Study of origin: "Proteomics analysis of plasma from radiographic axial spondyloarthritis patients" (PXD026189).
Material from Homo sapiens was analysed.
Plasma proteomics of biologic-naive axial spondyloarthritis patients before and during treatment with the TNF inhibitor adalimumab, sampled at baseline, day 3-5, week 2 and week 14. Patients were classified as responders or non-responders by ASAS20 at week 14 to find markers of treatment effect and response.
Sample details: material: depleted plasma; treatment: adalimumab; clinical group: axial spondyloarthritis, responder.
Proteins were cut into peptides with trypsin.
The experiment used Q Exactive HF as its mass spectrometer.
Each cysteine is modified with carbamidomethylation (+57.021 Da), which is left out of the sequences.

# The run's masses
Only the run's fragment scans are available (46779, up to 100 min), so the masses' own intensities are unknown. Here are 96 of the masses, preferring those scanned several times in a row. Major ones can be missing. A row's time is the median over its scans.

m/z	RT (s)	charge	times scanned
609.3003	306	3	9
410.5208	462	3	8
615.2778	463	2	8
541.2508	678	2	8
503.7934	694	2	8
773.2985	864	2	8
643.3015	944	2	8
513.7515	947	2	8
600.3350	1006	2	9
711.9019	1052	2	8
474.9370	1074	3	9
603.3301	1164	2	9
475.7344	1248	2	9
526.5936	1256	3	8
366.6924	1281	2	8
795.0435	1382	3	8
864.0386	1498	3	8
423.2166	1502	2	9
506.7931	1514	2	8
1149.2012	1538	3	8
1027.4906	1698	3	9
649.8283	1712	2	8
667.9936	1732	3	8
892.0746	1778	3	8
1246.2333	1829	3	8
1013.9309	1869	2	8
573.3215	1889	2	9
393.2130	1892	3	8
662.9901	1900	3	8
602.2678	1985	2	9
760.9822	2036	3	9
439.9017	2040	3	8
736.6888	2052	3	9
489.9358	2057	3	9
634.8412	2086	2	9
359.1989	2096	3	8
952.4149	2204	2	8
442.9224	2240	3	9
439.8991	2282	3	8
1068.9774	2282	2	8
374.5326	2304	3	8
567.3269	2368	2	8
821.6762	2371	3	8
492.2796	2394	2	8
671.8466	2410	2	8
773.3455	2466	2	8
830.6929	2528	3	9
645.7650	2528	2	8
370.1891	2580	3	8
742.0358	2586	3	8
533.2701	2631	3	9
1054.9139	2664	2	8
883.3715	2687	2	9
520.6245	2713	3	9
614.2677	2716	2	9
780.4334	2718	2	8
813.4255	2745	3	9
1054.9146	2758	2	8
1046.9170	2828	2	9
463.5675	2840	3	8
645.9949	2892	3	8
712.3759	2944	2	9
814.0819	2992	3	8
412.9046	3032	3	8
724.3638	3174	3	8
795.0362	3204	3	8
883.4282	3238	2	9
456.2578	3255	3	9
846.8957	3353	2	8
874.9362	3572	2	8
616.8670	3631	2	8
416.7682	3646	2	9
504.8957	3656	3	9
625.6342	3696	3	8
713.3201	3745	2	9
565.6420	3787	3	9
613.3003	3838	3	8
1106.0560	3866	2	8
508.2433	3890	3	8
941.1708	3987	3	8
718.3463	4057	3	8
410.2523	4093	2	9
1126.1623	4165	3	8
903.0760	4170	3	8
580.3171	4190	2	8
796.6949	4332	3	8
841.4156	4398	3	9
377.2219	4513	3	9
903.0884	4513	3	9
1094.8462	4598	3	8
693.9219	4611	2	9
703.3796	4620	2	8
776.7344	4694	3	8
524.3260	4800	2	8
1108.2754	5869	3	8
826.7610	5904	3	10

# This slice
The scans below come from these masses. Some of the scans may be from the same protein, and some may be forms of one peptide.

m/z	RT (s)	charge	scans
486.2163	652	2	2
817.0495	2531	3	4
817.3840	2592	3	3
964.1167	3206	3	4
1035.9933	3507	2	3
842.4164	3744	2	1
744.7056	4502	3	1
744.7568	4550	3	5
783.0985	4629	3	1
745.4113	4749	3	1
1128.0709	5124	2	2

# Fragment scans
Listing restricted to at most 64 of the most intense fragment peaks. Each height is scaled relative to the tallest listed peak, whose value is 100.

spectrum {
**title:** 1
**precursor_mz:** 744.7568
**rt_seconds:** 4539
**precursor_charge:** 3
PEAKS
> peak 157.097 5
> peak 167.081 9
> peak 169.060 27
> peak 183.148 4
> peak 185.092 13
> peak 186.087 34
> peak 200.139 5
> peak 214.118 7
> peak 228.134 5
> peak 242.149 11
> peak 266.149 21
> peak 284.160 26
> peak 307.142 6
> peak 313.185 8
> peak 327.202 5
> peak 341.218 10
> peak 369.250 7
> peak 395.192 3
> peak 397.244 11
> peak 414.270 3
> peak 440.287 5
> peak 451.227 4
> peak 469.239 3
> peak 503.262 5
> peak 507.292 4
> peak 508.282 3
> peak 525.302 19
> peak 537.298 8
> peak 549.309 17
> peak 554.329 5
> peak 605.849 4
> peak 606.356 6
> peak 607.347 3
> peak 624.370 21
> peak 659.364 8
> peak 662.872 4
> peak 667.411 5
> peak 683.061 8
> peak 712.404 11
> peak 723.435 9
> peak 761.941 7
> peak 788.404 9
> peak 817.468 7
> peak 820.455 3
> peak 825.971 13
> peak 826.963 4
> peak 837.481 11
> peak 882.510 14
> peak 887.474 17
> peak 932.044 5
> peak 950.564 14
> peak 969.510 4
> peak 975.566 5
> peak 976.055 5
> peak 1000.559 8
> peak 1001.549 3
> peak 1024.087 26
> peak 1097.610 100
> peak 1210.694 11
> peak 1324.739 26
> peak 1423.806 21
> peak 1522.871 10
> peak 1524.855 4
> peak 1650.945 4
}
Hits:
- GQPSVLQVVNLPIVERPVCK (prob. 0.99)
Peak annotations:
ion	m/z
y9	1097.610
b2	186.087
b2-NH3	169.060
y18²⁺	1024.087
PSV internal	284.160
y11	1324.739
PSV-H2O internal	266.149
PSVLQV internal	624.370
y12	1423.806
PSVLQ internal	525.302
y9²⁺	549.309
y7	887.474
y15²⁺	882.510
PS internal	185.092
y14²⁺	825.971
y10	1210.694
y12²⁺	712.404
PSVL internal	397.244
LQ internal	242.149
VLQ internal	341.218
y13	1522.871
y6	788.404
PS-H2O internal	167.081
y8	1000.559
VVN internal	313.185
y5	659.364
y18³⁺	683.061
VN internal	214.118
y13²⁺	761.941
y2	307.142
y10²⁺ 13C	606.356
VLQV internal	440.287
y4	503.262
QV-CO internal	200.139
y17²⁺	975.566
y16²⁺	932.044
PS-CO internal	157.097
QVV internal	327.202
QV internal	228.134
y11²⁺	662.872
y10²⁺	605.849
b5-H2O	451.227
b5	469.239

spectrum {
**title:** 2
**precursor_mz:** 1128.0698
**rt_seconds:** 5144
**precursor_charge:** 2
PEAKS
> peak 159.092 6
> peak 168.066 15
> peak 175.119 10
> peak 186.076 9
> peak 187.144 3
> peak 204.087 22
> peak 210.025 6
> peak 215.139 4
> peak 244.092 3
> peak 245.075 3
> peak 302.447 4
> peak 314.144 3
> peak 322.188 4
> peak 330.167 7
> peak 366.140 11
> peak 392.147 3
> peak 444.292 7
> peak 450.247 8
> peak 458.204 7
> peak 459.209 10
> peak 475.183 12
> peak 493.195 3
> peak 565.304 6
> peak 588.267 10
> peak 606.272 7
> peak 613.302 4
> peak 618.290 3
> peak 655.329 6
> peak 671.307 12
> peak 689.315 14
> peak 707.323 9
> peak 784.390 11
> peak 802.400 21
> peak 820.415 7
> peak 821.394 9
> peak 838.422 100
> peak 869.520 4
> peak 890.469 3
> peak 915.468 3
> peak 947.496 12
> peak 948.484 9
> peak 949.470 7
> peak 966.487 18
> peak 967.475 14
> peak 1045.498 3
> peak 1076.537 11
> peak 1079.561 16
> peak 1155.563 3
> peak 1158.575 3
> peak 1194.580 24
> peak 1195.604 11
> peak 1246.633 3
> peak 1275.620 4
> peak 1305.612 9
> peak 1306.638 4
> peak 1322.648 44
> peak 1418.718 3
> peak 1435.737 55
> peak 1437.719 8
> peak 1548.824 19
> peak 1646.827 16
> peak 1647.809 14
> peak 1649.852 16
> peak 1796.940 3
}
Hits:
- TLDEFTIIQN[+0.9840]LQPQYQFR (prob. 0.98)
Peak annotations:
ion	m/z
y6	838.422
y11	1435.737
y10	1322.648
y9	1194.580
b7-H2O	802.400
y12	1548.824
y7	966.487
y13	1649.852
y8	1079.561
b6-H2O	689.315
b4	459.209
y1	175.119
b5-H2O	588.267
y10-NH3	1305.612
b6	707.323
y6-NH3	821.394
y3	450.247
b5	606.272
b7	820.415
b3	330.167
y7-NH3	949.470
y4	613.302
y2	322.188
b2	215.139
y14-NH3²⁺	890.469
y14	1796.940
DEF internal	392.147
a2	187.144
DE internal	245.075
b10-H2O	1158.575
DEFT internal	493.195
y11-NH3	1418.718
QN[+0.9840] internal	244.092

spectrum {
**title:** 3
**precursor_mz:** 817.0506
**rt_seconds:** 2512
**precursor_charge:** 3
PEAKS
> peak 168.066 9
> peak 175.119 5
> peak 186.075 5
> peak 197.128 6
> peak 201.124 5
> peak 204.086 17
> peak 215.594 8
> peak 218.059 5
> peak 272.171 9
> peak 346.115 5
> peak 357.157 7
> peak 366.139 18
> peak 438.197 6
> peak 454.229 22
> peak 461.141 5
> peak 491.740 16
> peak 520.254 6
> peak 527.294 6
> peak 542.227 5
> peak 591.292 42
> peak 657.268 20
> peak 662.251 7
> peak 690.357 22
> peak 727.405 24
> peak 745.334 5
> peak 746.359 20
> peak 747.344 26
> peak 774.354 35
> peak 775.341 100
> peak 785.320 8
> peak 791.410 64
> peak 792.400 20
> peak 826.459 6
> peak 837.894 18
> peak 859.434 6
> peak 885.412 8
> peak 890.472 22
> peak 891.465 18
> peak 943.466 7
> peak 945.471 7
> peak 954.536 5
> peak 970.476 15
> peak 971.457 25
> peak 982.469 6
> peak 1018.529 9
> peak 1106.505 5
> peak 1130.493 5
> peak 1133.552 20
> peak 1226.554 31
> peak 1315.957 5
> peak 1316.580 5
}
Hits:
- RQECSIPVCGQDQVTVAM[+15.9949]TPR via the M+1 peak (prob. 0.50)
- RQ[+0.9840]ECSIPVCGQDQVTVAM[+15.9949]TPR (prob. 0.35)
Peak annotations under the best match:
ion	m/z
y7	791.410
y5	591.292
b6	774.354
y7-CH4SO	727.405
y6	690.357
y8	890.472
PVCGQD internal	657.268
a6	746.359
y10	1133.552
y15²⁺	837.894
b8	970.476
y2	272.171
y9	1018.529
PVC internal	357.157
y4	520.254
y5-CH4SO	527.294
b9	1130.493
CGQD internal	461.141
CGQ internal	346.115
y9-CH4SO	954.536
y1	175.119

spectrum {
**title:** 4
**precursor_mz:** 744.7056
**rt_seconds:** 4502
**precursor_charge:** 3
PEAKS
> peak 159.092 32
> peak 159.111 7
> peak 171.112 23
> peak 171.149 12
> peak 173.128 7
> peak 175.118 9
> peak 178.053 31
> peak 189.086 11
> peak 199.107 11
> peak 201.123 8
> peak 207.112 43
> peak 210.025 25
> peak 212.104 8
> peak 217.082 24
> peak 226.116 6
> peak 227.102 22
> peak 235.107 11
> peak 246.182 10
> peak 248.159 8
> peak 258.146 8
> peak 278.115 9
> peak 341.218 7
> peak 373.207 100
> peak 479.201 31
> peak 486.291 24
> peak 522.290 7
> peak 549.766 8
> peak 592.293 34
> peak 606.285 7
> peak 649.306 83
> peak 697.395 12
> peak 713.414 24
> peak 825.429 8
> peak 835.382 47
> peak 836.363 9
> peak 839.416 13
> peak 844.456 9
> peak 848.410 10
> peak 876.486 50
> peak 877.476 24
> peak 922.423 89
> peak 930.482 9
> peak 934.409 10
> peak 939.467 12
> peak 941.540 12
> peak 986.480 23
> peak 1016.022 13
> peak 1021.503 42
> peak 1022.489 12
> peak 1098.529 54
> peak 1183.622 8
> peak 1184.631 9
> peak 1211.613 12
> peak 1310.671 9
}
Hits:
- PNTDRWVATGIVSWGIGCSR (prob. 0.90)
Peak annotations:
ion	m/z
y8	922.423
y6	649.306
b10	1098.529
y7	835.382
y9	1021.503
y5	592.293
imm W	159.092
y4	479.201
b11	1211.613
b12	1310.671
y1	175.118
a11 13C	1184.631
b2	212.104
b10²⁺	549.766
a11	1183.622

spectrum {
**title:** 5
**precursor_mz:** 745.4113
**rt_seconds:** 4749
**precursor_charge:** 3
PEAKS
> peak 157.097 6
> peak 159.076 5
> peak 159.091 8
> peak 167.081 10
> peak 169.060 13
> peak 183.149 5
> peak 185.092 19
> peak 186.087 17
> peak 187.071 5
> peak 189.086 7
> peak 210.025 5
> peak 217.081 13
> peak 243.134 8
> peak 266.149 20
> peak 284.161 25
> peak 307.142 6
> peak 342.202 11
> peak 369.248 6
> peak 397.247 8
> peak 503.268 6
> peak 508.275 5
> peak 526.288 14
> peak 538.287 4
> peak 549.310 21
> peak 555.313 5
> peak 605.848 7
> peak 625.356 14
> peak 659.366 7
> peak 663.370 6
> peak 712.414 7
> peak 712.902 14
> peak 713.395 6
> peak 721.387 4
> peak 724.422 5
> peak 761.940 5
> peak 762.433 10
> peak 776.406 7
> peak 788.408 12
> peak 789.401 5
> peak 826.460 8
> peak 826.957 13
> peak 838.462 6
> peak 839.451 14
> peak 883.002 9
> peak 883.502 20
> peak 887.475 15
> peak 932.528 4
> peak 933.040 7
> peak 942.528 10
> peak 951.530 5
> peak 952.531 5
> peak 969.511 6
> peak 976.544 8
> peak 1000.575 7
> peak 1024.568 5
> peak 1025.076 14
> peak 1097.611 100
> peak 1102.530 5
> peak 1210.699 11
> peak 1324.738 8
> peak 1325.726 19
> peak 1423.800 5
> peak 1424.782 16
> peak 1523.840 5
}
Relative to scan 1, this peptide measures about 1.96 Da heavier. The peaks in common include that scan's y5, y6, y7, y8, y9, y9²⁺, y10 and y10²⁺. Shifted by that mass, divided by the ion's charge: that scan's y14²⁺ to 826.957, y15²⁺ to 883.502, y16²⁺ to 933.040, y17²⁺ to 976.544, y18²⁺ to 1025.076.
Hits:
- GQPSVLQ[+0.9840]VVN[+0.9840]LPIVERPVCK (prob. 0.90)
Peak annotations:
ion	m/z
y9	1097.611
PSV internal	284.161
y9²⁺	549.310
y15²⁺	883.502
PSV-H2O internal	266.149
y11	1325.726
PS internal	185.092
b2	186.087
y12	1424.782
y7	887.475
PSVLQ[+0.9840]V internal	625.356
PSVLQ[+0.9840] internal	526.288
y12²⁺	712.902
y18²⁺	1025.076
y14²⁺	826.957
b2-NH3	169.060
y6	788.408
VLQ[+0.9840] internal	342.202
y10	1210.699
PS-H2O internal	167.081
y13²⁺	762.433
PSVL internal	397.247
LQ[+0.9840] internal	243.134
y17²⁺	976.544
y8	1000.575
y10²⁺	605.848
y16²⁺	933.040
y5	659.366
y4	503.268
PS-CO internal	157.097
y2	307.142
y11²⁺	663.370
y13	1523.840

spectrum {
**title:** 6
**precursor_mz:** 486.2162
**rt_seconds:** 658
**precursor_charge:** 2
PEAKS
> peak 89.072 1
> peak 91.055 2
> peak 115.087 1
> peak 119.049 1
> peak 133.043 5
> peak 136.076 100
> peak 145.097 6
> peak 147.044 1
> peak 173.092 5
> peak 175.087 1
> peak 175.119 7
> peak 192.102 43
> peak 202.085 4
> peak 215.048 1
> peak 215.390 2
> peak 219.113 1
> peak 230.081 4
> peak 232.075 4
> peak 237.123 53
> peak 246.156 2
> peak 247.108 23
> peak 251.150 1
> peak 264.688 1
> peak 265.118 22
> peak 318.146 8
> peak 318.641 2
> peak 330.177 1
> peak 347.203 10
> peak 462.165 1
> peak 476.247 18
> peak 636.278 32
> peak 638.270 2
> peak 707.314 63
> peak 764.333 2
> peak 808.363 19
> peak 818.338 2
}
Hits:
- YTACETAR (prob. 0.99)
Peak annotations:
ion	m/z
imm Y	136.076
y6	707.314
a2	237.123
y5	636.278
b2-H2O	247.108
b2	265.118
y7	808.363
y4	476.247
y3	347.203
b3-H2O	318.146
y1	175.119
TA-CO internal	145.097
imm C(cam)	133.043
TA internal	173.092
AC internal	232.075
y5²⁺	318.641
y2	246.156
TACE internal	462.165
y3-NH3	330.177

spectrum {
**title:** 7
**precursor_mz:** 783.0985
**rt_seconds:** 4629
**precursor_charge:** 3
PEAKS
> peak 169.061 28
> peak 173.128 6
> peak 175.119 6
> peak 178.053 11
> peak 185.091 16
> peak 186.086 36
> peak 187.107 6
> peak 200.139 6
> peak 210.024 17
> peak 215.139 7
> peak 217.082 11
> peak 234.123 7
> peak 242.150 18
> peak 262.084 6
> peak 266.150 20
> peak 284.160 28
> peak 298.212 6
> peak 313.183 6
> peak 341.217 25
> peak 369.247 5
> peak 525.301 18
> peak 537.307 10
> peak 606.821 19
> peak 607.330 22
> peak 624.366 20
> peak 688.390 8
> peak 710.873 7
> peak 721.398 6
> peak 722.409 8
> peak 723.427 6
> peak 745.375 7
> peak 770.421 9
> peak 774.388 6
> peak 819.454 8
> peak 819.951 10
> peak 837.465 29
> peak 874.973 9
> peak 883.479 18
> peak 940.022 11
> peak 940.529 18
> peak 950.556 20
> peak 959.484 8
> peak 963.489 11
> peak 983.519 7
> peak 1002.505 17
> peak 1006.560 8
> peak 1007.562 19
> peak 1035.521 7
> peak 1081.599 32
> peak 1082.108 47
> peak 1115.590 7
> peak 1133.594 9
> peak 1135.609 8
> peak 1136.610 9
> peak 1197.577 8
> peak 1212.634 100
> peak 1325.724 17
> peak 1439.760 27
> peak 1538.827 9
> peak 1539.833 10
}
Relative to scan 1, this peptide measures about 115.03 Da heavier. Recurring here: that scan's b2. Moved by the same mass, divided by the ion's charge: scan 1's y5 to 774.388 (y6 here), y7 to 1002.505 (y8 here), y8 to 1115.590 (y9 here), y9 to 1212.634 (y10 here), y9²⁺ to 606.821 (y10²⁺ here).
Hits:
- GQPSVLQVVNLPIVERPVCKD (prob. 0.99)
Peak annotations:
ion	m/z
y10	1212.634
y19²⁺ 13C	1082.108
b2	186.086
y19²⁺	1081.599
PSV internal	284.160
b2-NH3	169.061
y12	1439.760
VLQ internal	341.217
PSVLQV internal	624.366
PSV-H2O internal	266.150
y10²⁺	606.821
PSVLQ internal	525.301
y15²⁺	883.479
y16²⁺ 13C	940.529
y8	1002.505
y11	1325.724
y16²⁺	940.022
y14²⁺ 13C	819.951
y13 13C	1539.833
y15-NH3²⁺	874.973
y13	1538.827
y14²⁺	819.454
y9	1115.590
y19³⁺	721.398
y6	774.388
VVN internal	313.183

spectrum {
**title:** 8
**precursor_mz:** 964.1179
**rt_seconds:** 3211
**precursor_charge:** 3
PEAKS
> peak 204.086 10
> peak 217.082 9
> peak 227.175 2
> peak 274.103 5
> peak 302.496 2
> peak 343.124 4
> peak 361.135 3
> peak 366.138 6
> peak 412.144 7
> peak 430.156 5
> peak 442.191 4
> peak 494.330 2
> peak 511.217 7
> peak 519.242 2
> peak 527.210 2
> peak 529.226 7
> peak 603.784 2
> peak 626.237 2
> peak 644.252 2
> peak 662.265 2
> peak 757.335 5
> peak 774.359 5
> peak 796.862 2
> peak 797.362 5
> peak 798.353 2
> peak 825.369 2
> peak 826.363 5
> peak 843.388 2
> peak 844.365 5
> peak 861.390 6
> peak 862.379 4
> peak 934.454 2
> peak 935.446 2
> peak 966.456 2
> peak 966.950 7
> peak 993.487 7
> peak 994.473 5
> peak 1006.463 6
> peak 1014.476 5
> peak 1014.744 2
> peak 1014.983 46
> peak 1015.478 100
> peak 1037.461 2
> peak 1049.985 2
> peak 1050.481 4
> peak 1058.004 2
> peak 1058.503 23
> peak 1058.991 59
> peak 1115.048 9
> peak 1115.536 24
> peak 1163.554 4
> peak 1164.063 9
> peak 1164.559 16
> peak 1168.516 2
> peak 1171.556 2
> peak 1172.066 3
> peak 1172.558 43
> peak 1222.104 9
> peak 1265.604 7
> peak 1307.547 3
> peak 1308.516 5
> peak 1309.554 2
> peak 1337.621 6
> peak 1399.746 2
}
Hits:
- SEGSSVNLSPPLEQCVPDRGQ[+0.9840]QYQ[+0.9840]GR (prob. 0.30)
- SEGSSVNLSPPLEQCVPDRGQQ[+0.9840]YQ[+0.9840]GR (prob. 0.25)
- SEGSSVNLSPPLEQCVPDRGQ[+0.9840]Q[+0.9840]YQGR (prob. 0.25)
Peak annotations under the best match:
ion	m/z
y17²⁺	1015.478
y18²⁺	1058.991
y20²⁺	1172.558
y19²⁺	1115.536
y20-H2O²⁺ 13C2	1164.559
y21²⁺	1222.104
y20-H2O²⁺ 13C	1164.063
b2	217.082
b6-H2O	529.226
y16²⁺	966.950
b23²⁺	1265.604
b9	861.390
y17-H2O²⁺	1006.463
y24²⁺	1337.621
b3	274.103
b9-NH3	844.365
b5-H2O	430.156
b8	774.359
y8	994.473
y13²⁺	797.362
b8-NH3	757.335
y18-NH3²⁺	1050.481
b4-H2O	343.124
y20-H2O²⁺	1163.554
b4	361.135
b7-NH3	644.252
y18-H2O²⁺	1049.985
b9-H2O	843.388
y10²⁺	603.784

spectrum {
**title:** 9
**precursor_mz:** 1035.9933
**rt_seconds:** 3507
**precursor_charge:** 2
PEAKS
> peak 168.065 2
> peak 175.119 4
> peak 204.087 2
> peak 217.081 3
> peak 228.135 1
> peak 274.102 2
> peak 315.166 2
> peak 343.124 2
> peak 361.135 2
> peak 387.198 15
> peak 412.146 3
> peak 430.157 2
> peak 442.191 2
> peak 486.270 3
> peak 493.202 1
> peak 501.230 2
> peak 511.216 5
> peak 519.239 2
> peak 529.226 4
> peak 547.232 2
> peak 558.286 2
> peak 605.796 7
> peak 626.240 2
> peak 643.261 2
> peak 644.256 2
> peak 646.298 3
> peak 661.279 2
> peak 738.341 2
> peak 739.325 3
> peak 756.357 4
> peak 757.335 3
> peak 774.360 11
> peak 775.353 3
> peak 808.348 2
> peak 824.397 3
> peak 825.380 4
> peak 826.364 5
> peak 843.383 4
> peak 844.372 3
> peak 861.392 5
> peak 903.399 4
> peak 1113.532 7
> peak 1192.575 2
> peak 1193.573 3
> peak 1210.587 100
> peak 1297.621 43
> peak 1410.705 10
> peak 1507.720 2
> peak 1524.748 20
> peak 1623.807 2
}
Hits:
- SEGSSVNLSPPLEQCVPDR (prob. 0.99)
Peak annotations:
ion	m/z
y10	1210.587
b13	1297.621
y13	1524.748
y3	387.198
b8	774.360
y12	1410.705
y10²⁺	605.796
y9	1113.532
b9	861.392
b8-H2O	756.357
y1	175.119
b9-H2O	843.383
b6-H2O	529.226
y7	903.399
y5	646.298
b9-NH3	844.372
y10-NH3	1193.573
b8-NH3	757.335
b2	217.081
y4	486.270
b5-H2O	430.157
b7	661.279
y14	1623.807
y13-NH3	1507.720
b4	361.135
b7-NH3	644.256
y10-H2O	1192.575
b7-H2O	643.261
a6	519.239
b3	274.102
b4-H2O	343.124
NLS internal	315.166
b6	547.232
NL internal	228.135

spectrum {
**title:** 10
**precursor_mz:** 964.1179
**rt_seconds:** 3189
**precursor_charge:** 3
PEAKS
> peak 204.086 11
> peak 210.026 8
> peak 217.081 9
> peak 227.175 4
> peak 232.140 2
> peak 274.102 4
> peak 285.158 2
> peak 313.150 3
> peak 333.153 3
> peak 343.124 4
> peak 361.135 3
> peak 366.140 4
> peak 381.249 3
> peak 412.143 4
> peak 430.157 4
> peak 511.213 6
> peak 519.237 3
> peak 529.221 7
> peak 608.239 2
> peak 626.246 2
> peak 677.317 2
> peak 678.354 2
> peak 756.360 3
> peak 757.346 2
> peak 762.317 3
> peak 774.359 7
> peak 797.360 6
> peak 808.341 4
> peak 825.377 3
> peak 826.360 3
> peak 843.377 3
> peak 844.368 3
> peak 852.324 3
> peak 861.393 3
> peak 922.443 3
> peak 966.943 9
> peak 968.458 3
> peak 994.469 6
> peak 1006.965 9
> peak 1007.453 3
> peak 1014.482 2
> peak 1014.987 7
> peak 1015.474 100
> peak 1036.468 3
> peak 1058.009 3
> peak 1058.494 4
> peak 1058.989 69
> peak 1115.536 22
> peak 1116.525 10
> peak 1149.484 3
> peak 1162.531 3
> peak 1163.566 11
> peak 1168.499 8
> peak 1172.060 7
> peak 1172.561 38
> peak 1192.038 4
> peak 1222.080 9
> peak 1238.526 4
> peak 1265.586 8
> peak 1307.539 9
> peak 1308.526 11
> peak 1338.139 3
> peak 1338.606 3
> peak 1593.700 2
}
Hits:
- SEGSSVNLSPPLEQCVPDRGQ[+0.9840]QYQ[+0.9840]GR (prob. 0.35)
- SEGSSVNLSPPLEQCVPDRGQQ[+0.9840]YQ[+0.9840]GR (prob. 0.30)
- SEGSSVNLSPPLEQCVPDRGQ[+0.9840]Q[+0.9840]YQGR (prob. 0.25)
Peak annotations under the best match:
ion	m/z
y17²⁺	1015.474
y18²⁺	1058.989
y20²⁺	1172.561
y19²⁺	1115.536
y20-H2O²⁺	1163.566
y16²⁺	966.943
y17-NH3²⁺	1006.965
y21²⁺	1222.080
b2	217.081
b23²⁺	1265.586
b8	774.359
b6-H2O	529.221
y8	994.469
y13²⁺	797.360
b5-H2O	430.157
b4-H2O	343.124
b3	274.102
b9	861.393
b4	361.135
b8-H2O	756.360
b9-H2O	843.377
b9-NH3	844.368
y13	1593.700
b8-NH3	757.346
y2	232.140

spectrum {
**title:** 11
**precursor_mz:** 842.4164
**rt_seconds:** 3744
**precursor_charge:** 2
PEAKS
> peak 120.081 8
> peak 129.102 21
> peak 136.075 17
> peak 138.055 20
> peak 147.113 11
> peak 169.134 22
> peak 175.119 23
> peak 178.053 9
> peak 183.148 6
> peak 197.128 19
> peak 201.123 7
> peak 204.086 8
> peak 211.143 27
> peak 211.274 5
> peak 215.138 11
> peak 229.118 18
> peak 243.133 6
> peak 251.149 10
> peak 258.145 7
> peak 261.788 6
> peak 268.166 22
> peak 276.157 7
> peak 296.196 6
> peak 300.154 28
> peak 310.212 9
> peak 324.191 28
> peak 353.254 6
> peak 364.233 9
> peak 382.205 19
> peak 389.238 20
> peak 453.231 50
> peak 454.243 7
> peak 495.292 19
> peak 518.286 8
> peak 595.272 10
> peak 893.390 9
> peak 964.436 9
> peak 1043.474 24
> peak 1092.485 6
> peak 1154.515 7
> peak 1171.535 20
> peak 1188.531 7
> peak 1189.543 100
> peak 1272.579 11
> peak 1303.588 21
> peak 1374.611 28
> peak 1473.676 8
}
Hits:
- LPVANPQACENW[+15.9949]LR (prob. 0.70)
Peak annotations:
ion	m/z
y9	1189.543
y11	1374.611
b2	211.143
y1	175.119
PVA internal	268.166
y10	1303.588
y9-H2O	1171.535
b5	495.292
PVAN internal	382.205
y9²⁺	595.272
y6	893.390
y7	964.436
b3	310.212
y12	1473.676
a2	183.148
y8	1092.485

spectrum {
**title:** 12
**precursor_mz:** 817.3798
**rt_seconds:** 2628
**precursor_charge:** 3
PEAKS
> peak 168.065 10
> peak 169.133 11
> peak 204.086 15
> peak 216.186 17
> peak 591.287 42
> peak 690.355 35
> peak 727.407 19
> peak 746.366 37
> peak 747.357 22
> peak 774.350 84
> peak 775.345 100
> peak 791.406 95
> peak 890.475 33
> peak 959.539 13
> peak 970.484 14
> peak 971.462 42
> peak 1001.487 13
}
Hits:
- RQ[+0.9840]ECSIPVCGQDQVTVAM[+15.9949]TPR via the M+1 peak (prob. 0.55)
- RQECSIPVCGQ[+0.9840]DQVTVAM[+15.9949]TPR via the M+1 peak (prob. 0.30)
Peak annotations under the best match:
ion	m/z
b6	775.345
y7	791.406
y5	591.287
b8	971.462
y6	690.355
y8	890.475
y7-CH4SO	727.407

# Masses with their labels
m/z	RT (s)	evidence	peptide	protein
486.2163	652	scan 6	YTACETAR	F2
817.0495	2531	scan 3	RQECSIPVCGQDQVTVAM[+15.9949]TPR via the M+1 peak (uncertain)	F2
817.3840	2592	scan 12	RQ[+0.9840]ECSIPVCGQDQVTVAM[+15.9949]TPR via the M+1 peak (uncertain)	F2
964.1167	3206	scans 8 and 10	SEGSSVNLSPPLEQCVPDRGQ[+0.9840]QYQ[+0.9840]GR (site uncertain)	F2
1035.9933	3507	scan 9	SEGSSVNLSPPLEQCVPDR	F2
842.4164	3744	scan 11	LPVANPQACENW[+15.9949]LR (uncertain)	C1R, if the peptide is right
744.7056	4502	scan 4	PNTDRWVATGIVSWGIGCSR	C1R
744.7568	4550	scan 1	GQPSVLQVVNLPIVERPVCK	F2
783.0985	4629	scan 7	GQPSVLQVVNLPIVERPVCKD	F2
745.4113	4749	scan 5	GQPSVLQ[+0.9840]VVN[+0.9840]LPIVERPVCK	F2
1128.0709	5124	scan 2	TLDEFTIIQN[+0.9840]LQPQYQFR	C1R

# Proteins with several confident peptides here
- Scans 1, 3, 5, 6, 7, 9, 10 and 12: 6 peptides of Prothrombin (F2, P00734). These scans cover residues 87-94, 178-224 and 518-538 of its 622 residues. Scan 8 may belong here too.
- Scans 2 and 4: 2 peptides of Complement C1r subcomponent (C1R, P00736). These scans cover residues 314-331 and 663-682 of its 705 residues. Scan 11 may belong here too.